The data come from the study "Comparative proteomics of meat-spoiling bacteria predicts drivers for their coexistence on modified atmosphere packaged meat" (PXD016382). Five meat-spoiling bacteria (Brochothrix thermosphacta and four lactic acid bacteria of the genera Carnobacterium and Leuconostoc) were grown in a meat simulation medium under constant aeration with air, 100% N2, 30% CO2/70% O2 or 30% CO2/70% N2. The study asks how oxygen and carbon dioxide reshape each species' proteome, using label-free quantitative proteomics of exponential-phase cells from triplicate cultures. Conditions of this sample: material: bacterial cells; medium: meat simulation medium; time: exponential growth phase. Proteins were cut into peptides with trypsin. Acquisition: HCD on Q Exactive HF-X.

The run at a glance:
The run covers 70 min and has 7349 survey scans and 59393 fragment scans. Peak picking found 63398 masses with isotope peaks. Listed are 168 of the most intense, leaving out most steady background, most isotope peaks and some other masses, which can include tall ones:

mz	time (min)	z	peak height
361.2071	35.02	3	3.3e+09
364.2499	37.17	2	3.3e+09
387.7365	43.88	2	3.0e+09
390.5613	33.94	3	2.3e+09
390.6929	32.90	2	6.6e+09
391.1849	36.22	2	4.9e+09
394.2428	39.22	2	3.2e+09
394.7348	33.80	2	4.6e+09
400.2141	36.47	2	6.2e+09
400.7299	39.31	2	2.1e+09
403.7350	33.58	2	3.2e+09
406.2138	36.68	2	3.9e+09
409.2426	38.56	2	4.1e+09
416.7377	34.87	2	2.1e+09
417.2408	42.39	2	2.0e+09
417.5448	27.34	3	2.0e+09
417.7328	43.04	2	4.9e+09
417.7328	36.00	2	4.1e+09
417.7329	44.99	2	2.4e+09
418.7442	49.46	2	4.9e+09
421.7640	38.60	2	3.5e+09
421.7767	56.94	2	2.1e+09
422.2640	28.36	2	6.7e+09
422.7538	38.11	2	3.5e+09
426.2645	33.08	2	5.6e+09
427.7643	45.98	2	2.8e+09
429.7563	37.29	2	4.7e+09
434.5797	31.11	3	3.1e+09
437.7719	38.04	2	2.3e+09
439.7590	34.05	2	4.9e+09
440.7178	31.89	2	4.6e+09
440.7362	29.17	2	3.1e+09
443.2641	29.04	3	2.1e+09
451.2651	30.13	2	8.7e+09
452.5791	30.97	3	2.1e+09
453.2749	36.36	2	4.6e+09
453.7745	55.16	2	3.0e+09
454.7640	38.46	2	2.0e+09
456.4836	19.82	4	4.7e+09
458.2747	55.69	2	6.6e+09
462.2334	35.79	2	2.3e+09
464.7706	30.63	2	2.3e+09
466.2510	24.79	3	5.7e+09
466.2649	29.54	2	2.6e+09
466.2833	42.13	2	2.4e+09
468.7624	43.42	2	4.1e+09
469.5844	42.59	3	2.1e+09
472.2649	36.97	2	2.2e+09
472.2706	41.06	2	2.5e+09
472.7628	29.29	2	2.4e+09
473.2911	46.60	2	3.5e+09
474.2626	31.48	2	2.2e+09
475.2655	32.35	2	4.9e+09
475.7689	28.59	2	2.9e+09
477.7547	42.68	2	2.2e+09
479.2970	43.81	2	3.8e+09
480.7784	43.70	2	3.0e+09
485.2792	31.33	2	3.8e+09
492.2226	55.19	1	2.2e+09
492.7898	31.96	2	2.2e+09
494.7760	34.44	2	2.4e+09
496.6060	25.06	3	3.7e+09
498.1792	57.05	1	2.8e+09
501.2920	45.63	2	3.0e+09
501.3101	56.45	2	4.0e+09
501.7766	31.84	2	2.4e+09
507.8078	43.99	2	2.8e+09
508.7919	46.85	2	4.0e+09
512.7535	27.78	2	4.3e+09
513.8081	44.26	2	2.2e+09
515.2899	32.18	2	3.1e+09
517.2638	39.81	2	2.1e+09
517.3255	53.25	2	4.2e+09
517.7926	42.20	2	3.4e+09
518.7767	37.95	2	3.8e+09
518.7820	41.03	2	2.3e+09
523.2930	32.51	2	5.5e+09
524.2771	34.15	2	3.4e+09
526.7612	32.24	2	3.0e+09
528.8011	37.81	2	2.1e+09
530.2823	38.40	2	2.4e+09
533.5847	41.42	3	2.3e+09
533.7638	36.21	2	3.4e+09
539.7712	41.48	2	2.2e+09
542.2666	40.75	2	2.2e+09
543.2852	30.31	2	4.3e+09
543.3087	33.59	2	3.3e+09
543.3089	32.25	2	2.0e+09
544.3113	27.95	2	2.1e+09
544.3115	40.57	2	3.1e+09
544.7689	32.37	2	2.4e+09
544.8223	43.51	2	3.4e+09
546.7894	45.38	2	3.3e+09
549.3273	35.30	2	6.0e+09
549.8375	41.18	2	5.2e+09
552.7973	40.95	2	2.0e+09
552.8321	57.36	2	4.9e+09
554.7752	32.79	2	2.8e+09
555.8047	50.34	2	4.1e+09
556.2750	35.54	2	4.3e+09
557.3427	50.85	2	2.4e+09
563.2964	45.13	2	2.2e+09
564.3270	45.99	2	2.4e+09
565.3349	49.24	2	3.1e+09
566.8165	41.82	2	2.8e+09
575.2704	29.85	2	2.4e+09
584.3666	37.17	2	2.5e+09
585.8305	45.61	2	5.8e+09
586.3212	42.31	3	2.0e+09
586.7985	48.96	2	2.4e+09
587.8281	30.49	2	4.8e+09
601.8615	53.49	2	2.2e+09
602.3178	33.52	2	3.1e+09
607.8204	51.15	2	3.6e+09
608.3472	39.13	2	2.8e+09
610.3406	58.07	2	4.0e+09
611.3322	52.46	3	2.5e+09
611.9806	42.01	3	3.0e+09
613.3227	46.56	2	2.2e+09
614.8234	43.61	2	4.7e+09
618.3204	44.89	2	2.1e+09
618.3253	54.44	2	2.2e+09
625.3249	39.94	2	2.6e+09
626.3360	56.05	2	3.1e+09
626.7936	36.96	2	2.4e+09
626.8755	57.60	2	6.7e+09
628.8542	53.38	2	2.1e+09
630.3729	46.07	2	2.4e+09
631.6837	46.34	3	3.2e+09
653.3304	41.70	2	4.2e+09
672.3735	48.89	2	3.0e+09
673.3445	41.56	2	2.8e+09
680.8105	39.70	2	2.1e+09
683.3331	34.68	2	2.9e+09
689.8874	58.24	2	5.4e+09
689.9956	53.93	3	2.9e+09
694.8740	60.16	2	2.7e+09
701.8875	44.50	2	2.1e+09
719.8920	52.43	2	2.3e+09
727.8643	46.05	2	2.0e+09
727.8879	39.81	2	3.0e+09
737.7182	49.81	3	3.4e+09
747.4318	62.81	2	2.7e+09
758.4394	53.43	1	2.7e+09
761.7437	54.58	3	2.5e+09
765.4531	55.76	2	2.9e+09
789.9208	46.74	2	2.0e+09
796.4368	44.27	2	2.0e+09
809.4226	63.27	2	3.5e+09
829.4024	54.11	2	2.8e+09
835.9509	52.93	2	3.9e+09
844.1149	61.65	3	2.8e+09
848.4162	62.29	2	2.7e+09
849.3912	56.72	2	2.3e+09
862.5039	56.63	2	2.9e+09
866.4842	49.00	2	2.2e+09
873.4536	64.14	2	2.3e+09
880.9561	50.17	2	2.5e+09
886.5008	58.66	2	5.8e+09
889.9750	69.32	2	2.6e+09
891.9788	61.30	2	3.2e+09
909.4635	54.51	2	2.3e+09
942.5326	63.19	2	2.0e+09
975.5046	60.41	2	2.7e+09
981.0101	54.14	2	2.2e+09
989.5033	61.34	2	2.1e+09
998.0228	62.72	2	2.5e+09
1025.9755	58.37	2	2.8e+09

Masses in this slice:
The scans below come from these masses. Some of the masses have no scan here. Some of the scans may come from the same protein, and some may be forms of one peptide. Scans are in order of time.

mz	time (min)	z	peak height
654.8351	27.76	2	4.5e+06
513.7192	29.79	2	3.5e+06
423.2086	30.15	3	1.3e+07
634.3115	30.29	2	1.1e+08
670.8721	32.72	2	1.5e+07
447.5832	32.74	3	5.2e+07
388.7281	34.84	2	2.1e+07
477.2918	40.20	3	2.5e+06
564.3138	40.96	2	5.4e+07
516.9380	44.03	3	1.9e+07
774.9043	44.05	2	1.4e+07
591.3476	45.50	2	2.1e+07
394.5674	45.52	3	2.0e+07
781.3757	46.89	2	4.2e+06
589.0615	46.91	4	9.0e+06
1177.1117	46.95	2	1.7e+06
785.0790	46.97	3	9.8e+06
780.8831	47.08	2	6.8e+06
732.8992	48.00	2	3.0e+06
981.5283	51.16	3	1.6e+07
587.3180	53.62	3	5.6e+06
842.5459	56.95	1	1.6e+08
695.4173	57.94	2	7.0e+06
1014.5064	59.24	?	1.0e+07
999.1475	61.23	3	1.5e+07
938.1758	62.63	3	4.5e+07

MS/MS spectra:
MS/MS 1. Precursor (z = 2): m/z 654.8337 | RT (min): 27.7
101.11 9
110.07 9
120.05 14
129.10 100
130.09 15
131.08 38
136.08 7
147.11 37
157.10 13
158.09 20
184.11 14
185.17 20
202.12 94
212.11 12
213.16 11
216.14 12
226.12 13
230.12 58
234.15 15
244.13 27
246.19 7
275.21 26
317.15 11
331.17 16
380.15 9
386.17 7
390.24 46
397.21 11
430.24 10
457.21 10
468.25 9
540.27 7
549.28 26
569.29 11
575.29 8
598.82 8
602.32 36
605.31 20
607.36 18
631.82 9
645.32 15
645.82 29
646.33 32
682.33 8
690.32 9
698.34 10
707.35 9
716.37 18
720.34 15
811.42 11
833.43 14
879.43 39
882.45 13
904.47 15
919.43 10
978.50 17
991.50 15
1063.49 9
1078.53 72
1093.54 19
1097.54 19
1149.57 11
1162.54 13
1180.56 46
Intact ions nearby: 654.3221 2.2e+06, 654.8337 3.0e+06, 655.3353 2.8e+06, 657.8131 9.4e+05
Peptide candidates:
1. KSDVYNPDGSVK [confident]
Fragment matches:
147.11: y1
246.19: y2
390.24: y4
602.32: y6
716.37: y7
879.43: y8
978.50: y9
1093.54: y10
1180.56: y11
216.14: b2
331.17: b3
430.24: b4
707.35: b6
919.43: b8
1063.49: b10
1162.54: b11
129.10: y1-18
130.09: y1-17
575.29: b5-18
690.32: b6-17
101.11: a1
645.82: precursor-18^2
646.33: precursor-17^2
226.12: int(GSV-18)
244.13: int(GSV)
136.08: Imm-Y
Likely co-fragmented peptide: IVSQAIEHEQR (2+), giving b2 213.16, y4 569.29, y6 811.42, y7 882.45, y9 1097.54

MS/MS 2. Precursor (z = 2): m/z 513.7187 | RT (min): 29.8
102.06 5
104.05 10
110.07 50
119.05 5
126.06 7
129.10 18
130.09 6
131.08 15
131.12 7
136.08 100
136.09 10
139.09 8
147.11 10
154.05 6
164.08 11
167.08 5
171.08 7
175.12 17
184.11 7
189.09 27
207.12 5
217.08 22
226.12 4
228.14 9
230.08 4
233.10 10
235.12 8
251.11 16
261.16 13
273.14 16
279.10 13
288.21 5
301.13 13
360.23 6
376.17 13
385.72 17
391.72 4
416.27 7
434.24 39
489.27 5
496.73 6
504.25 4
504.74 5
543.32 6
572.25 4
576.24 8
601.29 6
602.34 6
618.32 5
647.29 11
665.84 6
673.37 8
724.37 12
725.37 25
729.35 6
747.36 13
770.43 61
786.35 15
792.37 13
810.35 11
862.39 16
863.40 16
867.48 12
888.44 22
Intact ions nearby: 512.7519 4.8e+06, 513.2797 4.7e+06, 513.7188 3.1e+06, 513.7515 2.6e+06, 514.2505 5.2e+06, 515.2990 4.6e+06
Peptide candidates:
1. SEYAAEHGY [leaning]
Fragment matches:
376.17: y3
576.24: y5
647.29: y6
810.35: y7
217.08: b2
189.09: a2
102.06: Imm-E
110.07: Imm-H
136.08: Imm-Y

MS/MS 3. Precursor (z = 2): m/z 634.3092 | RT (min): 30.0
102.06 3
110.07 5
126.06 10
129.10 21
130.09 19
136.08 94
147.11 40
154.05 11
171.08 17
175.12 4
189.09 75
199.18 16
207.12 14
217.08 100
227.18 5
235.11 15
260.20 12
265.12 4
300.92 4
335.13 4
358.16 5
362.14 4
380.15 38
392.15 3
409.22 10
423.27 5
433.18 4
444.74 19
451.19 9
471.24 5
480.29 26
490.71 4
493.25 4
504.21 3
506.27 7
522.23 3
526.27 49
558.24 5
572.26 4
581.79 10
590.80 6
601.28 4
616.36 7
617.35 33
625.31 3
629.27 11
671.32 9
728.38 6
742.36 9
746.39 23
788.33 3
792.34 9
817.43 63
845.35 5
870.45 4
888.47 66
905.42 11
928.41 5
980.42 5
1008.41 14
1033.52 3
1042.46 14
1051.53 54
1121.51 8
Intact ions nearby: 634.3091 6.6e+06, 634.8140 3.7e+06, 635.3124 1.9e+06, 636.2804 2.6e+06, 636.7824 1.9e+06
Peptide candidates:
1. SEYAAEHGYIK [confident]
Fragment matches:
147.11: y1
260.20: y2
423.27: y3
480.29: y4
617.35: y5
746.39: y6
817.43: y7
409.22: y7^2
888.47: y8
444.74: y8^2
1051.53: y9
526.27: y9^2
590.80: y10^2
217.08: b2
380.15: b3
451.19: b4
522.23: b5
788.33: b7
845.35: b8
1008.41: b9
1121.51: b10
129.10: y1-18
130.09: y1-17
728.38: y6-18
870.45: y8-18
1033.52: y9-18
581.79: y10-18^2
362.14: b3-18
433.18: b4-18
504.21: b5-18
189.09: a2
980.42: a9
625.31: precursor-18^2
207.12: int(YA-28)
235.11: int(YA)
358.16: int(HGY)
471.24: int(HGYI)
102.06: Imm-E
110.07: Imm-H
136.08: Imm-Y

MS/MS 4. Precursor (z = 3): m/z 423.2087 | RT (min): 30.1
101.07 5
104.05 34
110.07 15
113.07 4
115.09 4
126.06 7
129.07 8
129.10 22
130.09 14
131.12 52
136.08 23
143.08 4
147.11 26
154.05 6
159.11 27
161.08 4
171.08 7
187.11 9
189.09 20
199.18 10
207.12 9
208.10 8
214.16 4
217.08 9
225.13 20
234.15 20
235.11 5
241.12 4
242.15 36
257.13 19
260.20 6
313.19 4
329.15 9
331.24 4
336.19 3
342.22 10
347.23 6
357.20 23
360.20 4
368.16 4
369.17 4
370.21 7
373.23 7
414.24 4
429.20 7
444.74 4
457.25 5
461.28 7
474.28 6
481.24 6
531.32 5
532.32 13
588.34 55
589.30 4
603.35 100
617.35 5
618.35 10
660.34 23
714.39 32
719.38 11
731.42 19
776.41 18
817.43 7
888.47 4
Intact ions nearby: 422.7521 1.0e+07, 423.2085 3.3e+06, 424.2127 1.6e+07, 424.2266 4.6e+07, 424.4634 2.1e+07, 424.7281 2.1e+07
The same neutral mass as scan 3, in a different charge state and at about the same time. Shared peaks include scan 3's b2, y1, y2, y5, y7, y8 and y8^2.
Peptide candidates:
1. SEYAAEHGYIK [confident]
Fragment matches:
147.11: y1
260.20: y2
617.35: y5
817.43: y7
888.47: y8
444.74: y8^2
217.08: b2
129.10: y1-18
130.09: y1-17
189.09: a2
110.07: Imm-H
136.08: Imm-Y

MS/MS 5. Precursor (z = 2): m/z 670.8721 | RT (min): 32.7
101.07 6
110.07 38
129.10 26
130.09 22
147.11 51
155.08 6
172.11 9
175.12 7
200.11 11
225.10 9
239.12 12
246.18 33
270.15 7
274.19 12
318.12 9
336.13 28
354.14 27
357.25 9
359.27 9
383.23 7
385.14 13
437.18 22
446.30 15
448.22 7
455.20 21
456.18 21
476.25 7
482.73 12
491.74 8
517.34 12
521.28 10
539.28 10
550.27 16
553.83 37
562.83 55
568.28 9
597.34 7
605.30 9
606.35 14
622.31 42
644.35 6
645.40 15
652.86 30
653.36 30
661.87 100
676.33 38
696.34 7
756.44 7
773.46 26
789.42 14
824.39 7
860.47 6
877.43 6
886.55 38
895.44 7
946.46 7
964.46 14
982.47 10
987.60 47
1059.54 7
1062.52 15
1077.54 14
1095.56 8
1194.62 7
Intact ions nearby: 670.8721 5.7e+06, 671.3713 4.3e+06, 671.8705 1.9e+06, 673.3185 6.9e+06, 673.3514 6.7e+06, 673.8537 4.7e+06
Peptide candidates:
1. ESHTLQQASLVK [confident]
Fragment matches:
147.11: y1
246.18: y2
359.27: y3
446.30: y4
517.34: y5
645.40: y6
773.46: y7
886.55: y8
987.60: y9
562.83: y10^2
606.35: y11^2
354.14: b3
455.20: b4
568.28: b5
696.34: b6
824.39: b7
895.44: b8
448.22: b8^2
982.47: b9
491.74: b9^2
1095.56: b10
1194.62: b11
129.10: y1-18
130.09: y1-17
756.44: y7-17
553.83: y10-18^2
597.34: y11-18^2
336.13: b3-18
437.18: b4-18
550.27: b5-18
877.43: b8-18
964.46: b9-18
482.73: b9-18^2
1077.54: b10-18
661.87: precursor-18^2
172.11: int(QA-28)
200.11: int(QA)
225.10: int(SH)
239.12: int(HT)
101.07: Imm-Q
110.07: Imm-H

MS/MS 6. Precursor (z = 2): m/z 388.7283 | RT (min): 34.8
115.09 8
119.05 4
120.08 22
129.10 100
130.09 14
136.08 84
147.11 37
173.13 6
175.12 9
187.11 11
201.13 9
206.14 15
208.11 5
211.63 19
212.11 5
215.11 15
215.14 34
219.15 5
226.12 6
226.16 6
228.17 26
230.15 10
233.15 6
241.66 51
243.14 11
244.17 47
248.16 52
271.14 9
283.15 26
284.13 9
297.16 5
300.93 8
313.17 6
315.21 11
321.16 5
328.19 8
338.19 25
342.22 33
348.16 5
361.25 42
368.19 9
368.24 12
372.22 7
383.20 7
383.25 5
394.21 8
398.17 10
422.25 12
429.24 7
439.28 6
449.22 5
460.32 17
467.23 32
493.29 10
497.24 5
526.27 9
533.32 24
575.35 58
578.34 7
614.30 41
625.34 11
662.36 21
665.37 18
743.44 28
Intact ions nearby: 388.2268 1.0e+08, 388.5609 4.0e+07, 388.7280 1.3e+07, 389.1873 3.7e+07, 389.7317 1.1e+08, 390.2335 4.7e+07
Peptide candidates:
1. IEAFAPK picked at isotope +1 [confident]
Fragment matches:
147.11: y1
244.17: y2
315.21: y3
533.32: y5
662.36: y6
243.14: b2
129.10: y1-18
130.09: y1-17
226.16: y2-18
215.14: a2
120.08: Imm-F

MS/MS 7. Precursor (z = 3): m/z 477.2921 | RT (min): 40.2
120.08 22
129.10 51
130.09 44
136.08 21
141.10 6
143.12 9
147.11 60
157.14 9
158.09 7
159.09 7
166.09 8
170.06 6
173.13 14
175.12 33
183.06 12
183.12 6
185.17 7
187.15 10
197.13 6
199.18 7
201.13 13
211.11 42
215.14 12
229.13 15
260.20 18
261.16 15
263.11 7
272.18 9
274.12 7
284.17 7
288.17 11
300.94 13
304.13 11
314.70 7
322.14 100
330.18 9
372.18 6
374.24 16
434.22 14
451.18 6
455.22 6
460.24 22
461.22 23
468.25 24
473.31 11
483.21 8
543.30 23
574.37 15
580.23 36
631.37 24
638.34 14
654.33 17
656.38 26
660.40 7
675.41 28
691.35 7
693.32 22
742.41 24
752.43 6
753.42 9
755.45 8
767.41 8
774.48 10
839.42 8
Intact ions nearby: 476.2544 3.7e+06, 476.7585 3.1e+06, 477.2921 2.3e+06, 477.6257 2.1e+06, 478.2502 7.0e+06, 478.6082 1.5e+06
Peptide candidates:
1. KQTQGLVTTVLNK [confident]
Fragment matches:
147.11: y1
261.16: y2
374.24: y3
473.31: y4
574.37: y5
675.41: y6
774.48: y7
543.30: b5
656.38: b6
755.45: b7
129.10: y1-18
130.09: y1-17
120.08: b2-18^2

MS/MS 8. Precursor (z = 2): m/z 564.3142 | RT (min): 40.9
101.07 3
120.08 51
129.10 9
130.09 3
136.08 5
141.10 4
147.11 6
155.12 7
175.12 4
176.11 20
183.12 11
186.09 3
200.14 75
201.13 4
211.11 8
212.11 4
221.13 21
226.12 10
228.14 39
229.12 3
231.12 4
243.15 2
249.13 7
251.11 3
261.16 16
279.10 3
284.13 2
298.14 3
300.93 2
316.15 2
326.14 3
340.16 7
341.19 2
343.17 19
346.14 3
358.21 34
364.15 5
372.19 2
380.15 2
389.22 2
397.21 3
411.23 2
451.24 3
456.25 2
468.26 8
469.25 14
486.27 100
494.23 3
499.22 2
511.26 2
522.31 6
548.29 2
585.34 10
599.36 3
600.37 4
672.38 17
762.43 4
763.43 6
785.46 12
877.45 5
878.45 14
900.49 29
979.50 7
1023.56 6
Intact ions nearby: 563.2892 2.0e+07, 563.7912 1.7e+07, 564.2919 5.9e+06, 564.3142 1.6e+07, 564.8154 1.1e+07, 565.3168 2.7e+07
Peptide candidates:
1. NLDLSVPQNK [confident]
Fragment matches:
147.11: y1
261.16: y2
389.22: y3
486.27: y4
585.34: y5
672.38: y6
785.46: y7
900.49: y8
228.14: b2
343.17: b3
456.25: b4
129.10: y1-18
130.09: y1-17
243.15: y2-18
372.19: y3-17
468.26: y4-18
469.25: y4-17
211.11: b2-17
326.14: b3-17
200.14: a2
183.12: int(LS-18)
201.13: int(LS)
226.12: int(PQ)
298.14: int(DLS-18)
316.15: int(DLS)
340.16: int(PQN)
101.07: Imm-Q
Likely co-fragmented peptide: FTDYLQPNK (2+), giving b2 249.13, y3 358.21, b3 364.15, y5 599.36, y6 762.43, y7 877.45

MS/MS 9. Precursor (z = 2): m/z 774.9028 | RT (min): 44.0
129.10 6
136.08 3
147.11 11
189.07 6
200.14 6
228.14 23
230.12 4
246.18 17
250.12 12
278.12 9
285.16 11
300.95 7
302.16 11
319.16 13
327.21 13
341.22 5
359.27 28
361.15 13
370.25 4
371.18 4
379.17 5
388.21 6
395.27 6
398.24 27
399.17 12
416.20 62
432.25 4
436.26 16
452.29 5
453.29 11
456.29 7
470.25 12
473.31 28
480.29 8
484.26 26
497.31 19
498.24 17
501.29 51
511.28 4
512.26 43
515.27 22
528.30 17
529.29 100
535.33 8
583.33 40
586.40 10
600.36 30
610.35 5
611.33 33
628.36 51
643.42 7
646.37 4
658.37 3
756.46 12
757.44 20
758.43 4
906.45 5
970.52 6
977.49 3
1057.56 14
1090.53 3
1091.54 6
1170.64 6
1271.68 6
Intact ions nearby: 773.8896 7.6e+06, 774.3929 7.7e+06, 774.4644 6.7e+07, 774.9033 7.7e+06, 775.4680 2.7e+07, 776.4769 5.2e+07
Peptide candidates:
1. NYTISGNASLPHFK [fairly confident]
Fragment matches:
147.11: y1
528.30: y4
970.52: y9
1057.56: y10
529.29: y10^2
1170.64: y11
1271.68: y12
278.12: b2
379.17: b3
129.10: y1-18
511.28: y4-17
361.15: b3-18
250.12: a2
136.08: Imm-Y

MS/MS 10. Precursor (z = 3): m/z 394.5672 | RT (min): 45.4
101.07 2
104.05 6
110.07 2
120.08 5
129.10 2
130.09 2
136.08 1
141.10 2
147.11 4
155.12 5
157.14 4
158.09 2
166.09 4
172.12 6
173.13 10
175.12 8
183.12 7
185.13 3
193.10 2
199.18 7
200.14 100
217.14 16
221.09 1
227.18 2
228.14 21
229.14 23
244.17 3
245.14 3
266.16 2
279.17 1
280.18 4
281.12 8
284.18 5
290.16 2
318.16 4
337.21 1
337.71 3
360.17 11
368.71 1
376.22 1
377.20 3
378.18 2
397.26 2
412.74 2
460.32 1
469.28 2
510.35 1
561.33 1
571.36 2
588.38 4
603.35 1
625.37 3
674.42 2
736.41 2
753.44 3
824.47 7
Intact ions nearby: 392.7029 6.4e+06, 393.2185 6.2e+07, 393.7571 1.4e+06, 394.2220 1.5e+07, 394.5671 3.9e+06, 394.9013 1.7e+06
Peptide candidates:
1. MIIAQDLIHK [confident]
Fragment matches:
147.11: y1
284.18: y2
397.26: y3
510.35: y4
625.37: y5
753.44: y6
824.47: y7
412.74: y7^2
469.28: y8^2
245.14: b2
129.10: y1-18
130.09: y1-17
266.16: y2-18
736.41: y6-17
368.71: y6-17^2
217.14: a2
101.07: Imm-Q
104.05: Imm-M
110.07: Imm-H

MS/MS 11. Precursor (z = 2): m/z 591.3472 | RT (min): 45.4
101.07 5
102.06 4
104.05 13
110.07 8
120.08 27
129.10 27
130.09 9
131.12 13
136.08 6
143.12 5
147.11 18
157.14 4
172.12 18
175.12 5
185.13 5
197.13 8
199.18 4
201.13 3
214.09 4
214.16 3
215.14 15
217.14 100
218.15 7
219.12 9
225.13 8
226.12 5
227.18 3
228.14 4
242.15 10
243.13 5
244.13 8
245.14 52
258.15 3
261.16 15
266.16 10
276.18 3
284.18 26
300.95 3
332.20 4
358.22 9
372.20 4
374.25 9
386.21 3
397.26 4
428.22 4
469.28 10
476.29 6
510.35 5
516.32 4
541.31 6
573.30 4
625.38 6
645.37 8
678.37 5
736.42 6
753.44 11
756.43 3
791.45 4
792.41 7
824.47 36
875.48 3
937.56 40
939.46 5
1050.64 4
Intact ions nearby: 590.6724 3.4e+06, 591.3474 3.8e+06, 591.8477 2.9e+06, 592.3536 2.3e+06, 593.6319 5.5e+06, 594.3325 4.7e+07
Same neutral mass as scan 10, at another charge and at about the same time. The peaks in common include that scan's y1, y2, y3, y4, y5, y6, y7 and y8^2.
Peptide candidates:
1. MIIAQDLIHK [confident]
Fragment matches:
147.11: y1
284.18: y2
397.26: y3
510.35: y4
625.38: y5
753.44: y6
824.47: y7
937.56: y8
469.28: y8^2
1050.64: y9
245.14: b2
358.22: b3
129.10: y1-18
130.09: y1-17
266.16: y2-18
736.42: y6-17
217.14: a2
157.14: int(IA-28)
185.13: int(IA)
199.18: int(II-28)
227.18: int(II)
428.22: int(IAQD)
101.07: Imm-Q
104.05: Imm-M
110.07: Imm-H

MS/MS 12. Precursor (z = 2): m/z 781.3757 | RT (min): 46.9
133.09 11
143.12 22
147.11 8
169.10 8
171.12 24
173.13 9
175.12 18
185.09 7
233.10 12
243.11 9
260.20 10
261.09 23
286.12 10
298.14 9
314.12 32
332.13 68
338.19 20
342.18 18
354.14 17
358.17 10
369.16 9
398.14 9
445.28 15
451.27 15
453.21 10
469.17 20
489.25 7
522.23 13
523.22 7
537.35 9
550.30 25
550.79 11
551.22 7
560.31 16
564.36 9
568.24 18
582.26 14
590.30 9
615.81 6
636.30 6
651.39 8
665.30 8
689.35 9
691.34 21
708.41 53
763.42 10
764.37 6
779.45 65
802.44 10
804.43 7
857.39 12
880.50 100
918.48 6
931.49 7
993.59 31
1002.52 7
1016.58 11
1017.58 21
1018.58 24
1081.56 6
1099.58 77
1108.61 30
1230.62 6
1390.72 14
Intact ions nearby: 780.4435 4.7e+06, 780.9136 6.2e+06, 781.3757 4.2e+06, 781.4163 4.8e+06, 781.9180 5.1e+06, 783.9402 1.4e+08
Peptide candidates:
1. EMAMPAELES(+27.99)GQIK [fairly confident]
Fragment matches:
147.11: y1
260.20: y2
445.28: y4
560.31: y5
689.35: y6
802.44: y7
931.49: y8
1002.52: y9
1099.58: y10
1230.62: y11
615.81: y11^2
261.09: b2
332.13: b3
1081.56: y10-18
314.12: b3-18
233.10: a2
298.14: int(PAE)
358.17: int(LES(+27.99))

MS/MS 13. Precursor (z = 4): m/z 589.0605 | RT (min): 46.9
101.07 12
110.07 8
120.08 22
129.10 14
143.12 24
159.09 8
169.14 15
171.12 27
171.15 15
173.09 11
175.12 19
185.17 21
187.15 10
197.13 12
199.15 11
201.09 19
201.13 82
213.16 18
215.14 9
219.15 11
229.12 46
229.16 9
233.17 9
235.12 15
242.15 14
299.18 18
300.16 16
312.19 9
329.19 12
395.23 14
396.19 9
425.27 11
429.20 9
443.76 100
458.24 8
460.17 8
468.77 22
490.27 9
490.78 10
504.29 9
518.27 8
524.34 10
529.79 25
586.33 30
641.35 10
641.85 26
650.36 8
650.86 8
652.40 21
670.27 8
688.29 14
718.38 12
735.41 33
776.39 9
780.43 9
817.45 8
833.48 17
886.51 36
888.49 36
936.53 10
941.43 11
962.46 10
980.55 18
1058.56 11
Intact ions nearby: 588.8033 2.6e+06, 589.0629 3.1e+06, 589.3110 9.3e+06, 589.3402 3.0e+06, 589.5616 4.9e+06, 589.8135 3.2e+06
Peptide candidates:
1. DLAESGDPVGLQIGDPHQVIHR [confident]
Fragment matches:
175.12: y1
312.19: y2
425.27: y3
524.34: y4
652.40: y5
395.23: y6^2
886.51: y7
443.76: y7^2
1058.56: y9
529.79: y9^2
586.33: y10^2
650.36: y11^2
735.41: y13^2
833.48: y15^2
229.12: b2
300.16: b3
429.20: b4
688.29: b7
941.43: b10
641.35: y11-18^2
641.85: y11-17^2
670.27: b7-18
201.13: a2
143.12: int(GL-28)
169.14: int(PV-28)
171.12: int(GL)
173.09: int(AE-28)
185.17: int(VI-28)
197.13: int(PV)
201.09: int(AE)
213.16: int(VI)
235.12: int(PH)
242.15: int(LQ)
299.18: int(GLQ)
101.07: Imm-Q
110.07: Imm-H
650.86: y11^2 13C

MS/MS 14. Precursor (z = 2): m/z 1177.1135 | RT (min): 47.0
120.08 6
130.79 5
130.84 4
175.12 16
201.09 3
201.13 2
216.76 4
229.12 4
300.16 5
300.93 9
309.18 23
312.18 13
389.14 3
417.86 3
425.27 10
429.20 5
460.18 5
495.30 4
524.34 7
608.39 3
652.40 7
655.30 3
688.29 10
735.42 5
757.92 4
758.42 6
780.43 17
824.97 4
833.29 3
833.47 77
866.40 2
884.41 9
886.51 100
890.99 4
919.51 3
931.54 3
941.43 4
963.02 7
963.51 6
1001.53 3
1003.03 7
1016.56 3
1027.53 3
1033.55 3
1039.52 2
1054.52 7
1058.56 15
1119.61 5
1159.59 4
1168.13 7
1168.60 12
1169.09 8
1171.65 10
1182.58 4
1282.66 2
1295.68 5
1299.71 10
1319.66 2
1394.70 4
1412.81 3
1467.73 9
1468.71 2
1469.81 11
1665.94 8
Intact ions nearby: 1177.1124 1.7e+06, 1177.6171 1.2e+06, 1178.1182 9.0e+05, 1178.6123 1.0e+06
The same neutral mass as scan 13, in a different charge state and at about the same time. Recurring here: that scan's y2, y3, y4, y5, y7, y9, y13^2 and y15^2.
Peptide candidates:
1. DLAESGDPVGLQIGDPHQVIHR [confident]
Fragment matches:
175.12: y1
312.18: y2
425.27: y3
524.34: y4
652.40: y5
886.51: y7
1001.53: y8
1058.56: y9
1171.65: y10
1299.71: y11
1412.81: y12
1469.81: y13
735.42: y13^2
1665.94: y15
833.47: y15^2
890.99: y16^2
919.51: y17^2
963.02: y18^2
1027.53: y19^2
1119.61: y21^2
229.12: b2
300.16: b3
429.20: b4
688.29: b7
884.41: b9
941.43: b10
1054.52: b11
1182.58: b12
1295.68: b13
1467.73: b15
824.97: y15-17^2
866.40: b9-18
201.13: a2
1168.13: precursor-18^2
1168.60: precursor-17^2
201.09: int(AE)
389.14: int(ESGD)
495.30: int(PVGLQ)
608.39: int(PVGLQI)

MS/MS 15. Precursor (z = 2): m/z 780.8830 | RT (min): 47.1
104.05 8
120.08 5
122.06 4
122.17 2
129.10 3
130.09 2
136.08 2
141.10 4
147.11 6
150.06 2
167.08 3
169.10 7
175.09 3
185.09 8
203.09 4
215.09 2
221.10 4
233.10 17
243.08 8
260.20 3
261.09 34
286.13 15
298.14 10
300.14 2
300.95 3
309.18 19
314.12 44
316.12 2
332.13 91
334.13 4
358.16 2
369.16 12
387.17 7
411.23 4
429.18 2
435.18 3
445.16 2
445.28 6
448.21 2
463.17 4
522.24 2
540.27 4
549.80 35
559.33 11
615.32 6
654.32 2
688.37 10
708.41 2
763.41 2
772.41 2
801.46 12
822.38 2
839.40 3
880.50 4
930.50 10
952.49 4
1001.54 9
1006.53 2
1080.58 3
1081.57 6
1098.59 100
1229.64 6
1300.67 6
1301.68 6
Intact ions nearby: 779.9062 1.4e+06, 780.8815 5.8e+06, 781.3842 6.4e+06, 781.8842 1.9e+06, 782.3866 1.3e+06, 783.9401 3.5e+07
Peptide candidates:
1. EMAMPAELENGQIK [confident]
Fragment matches:
147.11: y1
260.20: y2
445.28: y4
559.33: y5
688.37: y6
801.46: y7
930.50: y8
1001.54: y9
1098.59: y10
549.80: y10^2
1229.64: y11
615.32: y11^2
1300.67: y12
261.09: b2
332.13: b3
463.17: b4
129.10: y1-18
130.09: y1-17
1080.58: y10-18
1081.57: y10-17
243.08: b2-18
314.12: b3-18
445.16: b4-18
233.10: a2
435.18: a4
141.10: int(PA-28)
169.10: int(PA)
175.09: int(MA-28)
203.09: int(MA)
298.14: int(PAE)
334.13: int(MAM)
411.23: int(PAEL)
429.18: int(MPAE)
540.27: int(PAELE)
654.32: int(PAELEN)
104.05: Imm-M
1301.68: y12 13C

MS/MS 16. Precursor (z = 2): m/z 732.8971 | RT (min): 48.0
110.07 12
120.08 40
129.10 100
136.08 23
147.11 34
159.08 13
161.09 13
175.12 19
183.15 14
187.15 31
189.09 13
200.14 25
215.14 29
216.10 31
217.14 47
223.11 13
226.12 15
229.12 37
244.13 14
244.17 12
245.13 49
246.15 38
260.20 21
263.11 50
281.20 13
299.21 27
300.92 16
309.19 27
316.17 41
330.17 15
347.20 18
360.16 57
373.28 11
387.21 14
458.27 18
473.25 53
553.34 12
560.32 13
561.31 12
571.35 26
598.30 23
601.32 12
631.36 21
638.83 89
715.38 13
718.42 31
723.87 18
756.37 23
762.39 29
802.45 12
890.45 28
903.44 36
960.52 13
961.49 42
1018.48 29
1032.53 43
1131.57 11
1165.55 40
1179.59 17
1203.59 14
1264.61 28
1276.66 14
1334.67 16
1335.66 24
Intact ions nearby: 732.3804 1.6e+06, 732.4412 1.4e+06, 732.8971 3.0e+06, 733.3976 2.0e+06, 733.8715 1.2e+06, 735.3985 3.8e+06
Peptide candidates:
1. ITDKLFNQGTTNL [confident]
Fragment matches:
246.15: y2
347.20: y3
215.14: b2
330.17: b3
458.27: b4
571.35: b5
718.42: b6
960.52: b8
229.12: y2-17
1334.67: y12-17
553.34: b5-18
601.32: b11-18^2
187.15: a2
120.08: Imm-F

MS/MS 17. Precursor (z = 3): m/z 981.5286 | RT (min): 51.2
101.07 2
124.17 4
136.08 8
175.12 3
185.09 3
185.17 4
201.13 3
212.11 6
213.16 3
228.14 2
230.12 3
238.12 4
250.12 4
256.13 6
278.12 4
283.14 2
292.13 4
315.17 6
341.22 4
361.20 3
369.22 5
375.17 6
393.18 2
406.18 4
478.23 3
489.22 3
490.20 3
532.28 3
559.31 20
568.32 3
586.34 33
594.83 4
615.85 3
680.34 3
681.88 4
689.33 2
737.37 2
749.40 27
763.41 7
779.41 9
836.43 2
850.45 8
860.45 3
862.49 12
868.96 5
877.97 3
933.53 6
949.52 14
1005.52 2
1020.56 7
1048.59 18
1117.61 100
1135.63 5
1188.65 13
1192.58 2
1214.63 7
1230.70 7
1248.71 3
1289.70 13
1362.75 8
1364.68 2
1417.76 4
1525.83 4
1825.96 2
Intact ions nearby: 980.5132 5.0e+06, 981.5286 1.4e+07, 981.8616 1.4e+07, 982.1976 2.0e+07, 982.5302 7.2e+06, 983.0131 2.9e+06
Peptide candidates:
1. LVNDTHVAVVSINYQTAPSAIYPSQVR [confident]
Fragment matches:
175.12: y1
586.34: y5
749.40: y6
862.49: y7
933.53: y8
1020.56: y9
1117.61: y10
559.31: y10^2
1188.65: y11
594.83: y11^2
1289.70: y12
1417.76: y13
213.16: b2
680.34: b6
779.41: b7
850.45: b8
949.52: b9
1048.59: b10
1135.63: b11
568.32: b11^2
1248.71: b12
1362.75: b13
681.88: b13^2
1525.83: b14
763.41: b14^2
877.97: b16^2
1825.96: b17
1230.70: b12-18
615.85: b12-18^2
868.96: b16-18^2
185.17: a2
185.09: int(PS)
201.13: int(SI)
212.11: int(QT-18)
228.14: int(IN)
230.12: int(QT)
238.12: int(APS-18)
250.12: int(NY-28)
256.13: int(APS)
278.12: int(NY)
292.13: int(YQ)
315.17: int(SIN)
369.22: int(PSAI)
375.17: int(YQT-18)
393.18: int(YQT)
406.18: int(NYQ)
478.23: int(SINY)
532.28: int(PSAIY)
101.07: Imm-Q
136.08: Imm-Y

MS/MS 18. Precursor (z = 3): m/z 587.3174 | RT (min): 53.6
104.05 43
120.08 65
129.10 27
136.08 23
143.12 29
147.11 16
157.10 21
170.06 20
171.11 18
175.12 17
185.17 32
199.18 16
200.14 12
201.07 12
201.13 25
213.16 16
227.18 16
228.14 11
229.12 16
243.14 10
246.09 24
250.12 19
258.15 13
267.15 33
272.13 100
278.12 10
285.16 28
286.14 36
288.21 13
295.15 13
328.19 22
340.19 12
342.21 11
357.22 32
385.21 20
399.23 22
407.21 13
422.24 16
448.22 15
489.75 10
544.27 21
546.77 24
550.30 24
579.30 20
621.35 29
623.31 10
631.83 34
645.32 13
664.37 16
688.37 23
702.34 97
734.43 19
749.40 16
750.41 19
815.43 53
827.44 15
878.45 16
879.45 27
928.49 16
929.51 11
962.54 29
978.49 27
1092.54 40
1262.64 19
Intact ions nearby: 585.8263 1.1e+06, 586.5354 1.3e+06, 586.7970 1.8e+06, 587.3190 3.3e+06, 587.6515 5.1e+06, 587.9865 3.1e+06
Peptide candidates:
1. VGDLLGINYLGTHTMR [confident]
Fragment matches:
175.12: y1
407.21: y3
544.27: y4
645.32: y5
702.34: y6
815.43: y7
978.49: y8
489.75: y8^2
1092.54: y9
546.77: y9^2
1262.64: y11
631.83: y11^2
688.37: y12^2
157.10: b2
272.13: b3
385.21: b4
623.31: y11-17^2
928.49: b9-17
129.10: a2
357.22: a4
143.12: int(LG-28)
171.11: int(LG)
199.18: int(LL-28)
200.14: int(IN-28)
201.13: int(DL-28)
227.18: int(LL)
228.14: int(IN)
229.12: int(DL)
250.12: int(NY-28)
278.12: int(NY)
285.16: int(GIN)
286.14: int(GDL)
342.21: int(DLL)
399.23: int(GDLL)
448.22: int(GINY)
104.05: Imm-M
136.08: Imm-Y

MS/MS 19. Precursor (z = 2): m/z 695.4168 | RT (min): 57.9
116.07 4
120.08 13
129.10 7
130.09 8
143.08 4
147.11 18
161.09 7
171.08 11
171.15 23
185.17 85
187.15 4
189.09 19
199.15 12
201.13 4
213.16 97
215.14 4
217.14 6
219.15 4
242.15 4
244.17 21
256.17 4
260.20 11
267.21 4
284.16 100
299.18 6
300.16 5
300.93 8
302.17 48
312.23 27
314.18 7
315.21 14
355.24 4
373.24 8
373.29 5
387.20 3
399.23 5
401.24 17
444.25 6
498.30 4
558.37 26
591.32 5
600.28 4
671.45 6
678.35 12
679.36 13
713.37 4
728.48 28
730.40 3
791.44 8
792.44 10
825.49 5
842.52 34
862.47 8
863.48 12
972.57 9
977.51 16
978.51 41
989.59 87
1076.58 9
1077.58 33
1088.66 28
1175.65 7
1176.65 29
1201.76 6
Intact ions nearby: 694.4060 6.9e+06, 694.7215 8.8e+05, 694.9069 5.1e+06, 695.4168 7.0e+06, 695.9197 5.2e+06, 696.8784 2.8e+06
Peptide candidates:
1. STLVFNGIGQIIK [confident]
Fragment matches:
147.11: y1
260.20: y2
373.29: y3
558.37: y5
671.45: y6
728.48: y7
842.52: y8
989.59: y9
1088.66: y10
1201.76: y11
189.09: b2
302.17: b3
401.24: b4
129.10: y1-18
130.09: y1-17
825.49: y8-17
972.57: y9-17
171.08: b2-18
284.16: b3-18
161.09: a2
187.15: int(TL-28)
215.14: int(TL)
242.15: int(QI)
299.18: int(IGQ)
355.24: int(QII)
120.08: Imm-F
Likely co-fragmented peptide: LVVVDALSFEAPK (2+), giving b2 213.16, y2 244.17, b3 312.23, y3 315.21, y4 444.25, y5 591.32, y6 678.35, y7 791.44, y8 862.47, y9 977.51, y10 1076.58, y11 1175.65

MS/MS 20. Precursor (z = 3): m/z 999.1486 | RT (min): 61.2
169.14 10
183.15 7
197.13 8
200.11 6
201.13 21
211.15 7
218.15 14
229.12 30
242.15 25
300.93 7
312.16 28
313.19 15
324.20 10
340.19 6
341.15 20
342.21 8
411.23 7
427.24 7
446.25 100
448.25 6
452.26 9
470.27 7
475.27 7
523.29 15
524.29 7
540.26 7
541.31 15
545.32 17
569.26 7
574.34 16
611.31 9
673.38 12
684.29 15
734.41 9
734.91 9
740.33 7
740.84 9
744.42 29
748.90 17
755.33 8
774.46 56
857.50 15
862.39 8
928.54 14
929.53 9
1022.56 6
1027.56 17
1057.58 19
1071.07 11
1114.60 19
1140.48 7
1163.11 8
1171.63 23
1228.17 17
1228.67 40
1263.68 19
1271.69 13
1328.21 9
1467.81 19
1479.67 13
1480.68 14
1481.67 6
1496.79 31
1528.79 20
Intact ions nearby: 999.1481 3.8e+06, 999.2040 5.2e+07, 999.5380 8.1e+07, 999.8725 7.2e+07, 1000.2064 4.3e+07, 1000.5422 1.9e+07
Peptide candidates:
1. LENYINDHYQLLPLEYDGWEEWR [tentative]
Fragment matches:
1140.48: y8
1479.67: y11
740.33: y11^2
862.39: b7
1480.68: y11 13C

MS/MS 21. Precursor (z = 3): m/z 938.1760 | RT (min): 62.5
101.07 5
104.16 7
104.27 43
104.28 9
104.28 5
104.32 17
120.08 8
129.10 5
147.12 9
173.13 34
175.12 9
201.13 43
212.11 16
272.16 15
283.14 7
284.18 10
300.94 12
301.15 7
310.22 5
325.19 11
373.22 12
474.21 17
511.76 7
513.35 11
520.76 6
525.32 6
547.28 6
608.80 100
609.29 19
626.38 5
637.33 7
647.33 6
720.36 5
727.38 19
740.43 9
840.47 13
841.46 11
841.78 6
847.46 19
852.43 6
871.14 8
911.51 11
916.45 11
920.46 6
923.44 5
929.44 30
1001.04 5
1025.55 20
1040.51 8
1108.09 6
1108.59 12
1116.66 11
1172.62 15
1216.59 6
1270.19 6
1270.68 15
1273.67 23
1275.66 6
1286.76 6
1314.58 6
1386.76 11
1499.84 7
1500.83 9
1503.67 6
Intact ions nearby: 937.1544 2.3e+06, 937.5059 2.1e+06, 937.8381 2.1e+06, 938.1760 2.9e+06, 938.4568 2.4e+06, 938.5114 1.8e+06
Peptide candidates:
1. TVAPNLSQGDQTVLLTFNALSDQLHK picked at isotope +2 [fairly confident]
2. TVAPN(+0.98)LSQGDQTVLLTFNALSDQLHK picked at isotope +1 [doubtful]
Either deamidation, or the instrument picked a heavier isotope.
Fragment matches (best match):
147.12: y1
284.18: y2
525.32: y4
727.38: y6
840.47: y7
911.51: y8
1025.55: y9
1172.62: y10
1273.67: y11
637.33: y11^2
1386.76: y12
1499.84: y13
1108.09: y20^2
1270.19: y23^2
201.13: b2
272.16: b3
129.10: y1-18
173.13: a2
283.14: int(APN)
325.19: int(PNL)
101.07: Imm-Q
120.08: Imm-F
1108.59: y20^2 13C
1500.83: y13 13C

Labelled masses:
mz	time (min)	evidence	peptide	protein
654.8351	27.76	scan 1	KSDVYNPDGSVK	Integrase/recombinase plasmid associated, putative (A0ABP2B524)
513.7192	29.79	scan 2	SEYAAEHGY (uncertain)	Uncharacterized protein (A0A9Q3SY85), if the peptide is right
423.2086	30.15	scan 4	SEYAAEHGYIK	Uncharacterized protein (A0A9Q3SY85)
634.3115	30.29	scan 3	SEYAAEHGYIK	Uncharacterized protein (A0A9Q3SY85)
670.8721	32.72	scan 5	ESHTLQQASLVK	Alpha/beta hydrolase (A0A9Q3XU73)
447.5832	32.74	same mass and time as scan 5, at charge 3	ESHTLQQASLVK	Alpha/beta hydrolase (A0A9Q3XU73)
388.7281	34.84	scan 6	IEAFAPK picked at isotope +1	GTP cyclohydrolase 1 type 2 homolog (A0A9Q3SVF8)
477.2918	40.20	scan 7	KQTQGLVTTVLNK	Iron-sulfur cluster assembly protein SufD (A0ABM9V7F7)
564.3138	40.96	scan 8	NLDLSVPQNK	GTP cyclohydrolase 1 type 2 homolog (A0A9Q3SVF8)
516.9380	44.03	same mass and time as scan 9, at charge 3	NYTISGNASLPHFK	Cell division protein ZapA (A0A9Q3XT44)
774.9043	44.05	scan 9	NYTISGNASLPHFK	Cell division protein ZapA (A0A9Q3XT44)
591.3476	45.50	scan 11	MIIAQDLIHK	GTP cyclohydrolase 1 type 2 homolog (A0A9Q3SVF8)
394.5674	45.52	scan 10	MIIAQDLIHK	GTP cyclohydrolase 1 type 2 homolog (A0A9Q3SVF8)
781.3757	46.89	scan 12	EMAMPAELES(+27.99)GQIK	a variant or close relative of Alpha/beta hydrolase (A0A9Q3XU73)
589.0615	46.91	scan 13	DLAESGDPVGLQIGDPHQVIHR	GTP cyclohydrolase 1 type 2 homolog (A0A9Q3SVF8)
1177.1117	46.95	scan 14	DLAESGDPVGLQIGDPHQVIHR	GTP cyclohydrolase 1 type 2 homolog (A0A9Q3SVF8)
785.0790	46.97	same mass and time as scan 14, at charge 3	DLAESGDPVGLQIGDPHQVIHR	GTP cyclohydrolase 1 type 2 homolog (A0A9Q3SVF8)
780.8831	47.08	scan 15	EMAMPAELENGQIK	Alpha/beta hydrolase (A0A9Q3XU73)
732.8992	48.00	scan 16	ITDKLFNQGTTNL	Cell division protein ZapA (A0A9Q3XT44)
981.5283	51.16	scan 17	LVNDTHVAVVSINYQTAPSAIYPSQVR	Alpha/beta hydrolase (A0A9Q3XU73)
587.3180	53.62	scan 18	VGDLLGINYLGTHTMR	Integrase/recombinase plasmid associated, putative (A0ABP2B524)
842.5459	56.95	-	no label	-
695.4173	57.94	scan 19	STLVFNGIGQIIK	Iron-sulfur cluster assembly protein SufD (A0ABM9V7F7)
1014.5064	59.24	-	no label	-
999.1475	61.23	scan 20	LENYINDHYQLLPLEYDGWEEWR (uncertain)	Uncharacterized protein (A0A9Q3SY85), if the peptide is right
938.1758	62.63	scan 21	TVAPNLSQGDQTVLLTFNALSDQLHK picked at isotope +2	Cell division protein ZapA (A0A9Q3XT44)

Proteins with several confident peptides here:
- Scans 1 and 18: 2 peptides of Integrase/recombinase plasmid associated, putative (C122C_0165, A0ABP2B524). These scans cover residues 53-64 and 129-144 of its 195 residues.
- Scans 5, 12, 15 and 17: 4 peptides of Alpha/beta hydrolase (C122C_1185, A0A9Q3XU73) or of its close relatives.
- Scans 6, 8, 10, 11, 13 and 14: 4 peptides of GTP cyclohydrolase 1 type 2 homolog (C122C_1196, A0A9Q3SVF8). These scans cover residues 1-39 and 75-84 of its 264 residues.
- Scans 7 and 19: 2 peptides of Iron-sulfur cluster assembly protein SufD (C122C_1623, A0ABM9V7F7). These scans cover residues 250-262 and 280-292 of its 394 residues.
- Scans 9, 16 and 21: 3 peptides of Cell division protein ZapA (C122C_0927, A0A9Q3XT44). These scans cover residues 18-31, 46-71 and 120-132 of its 132 residues.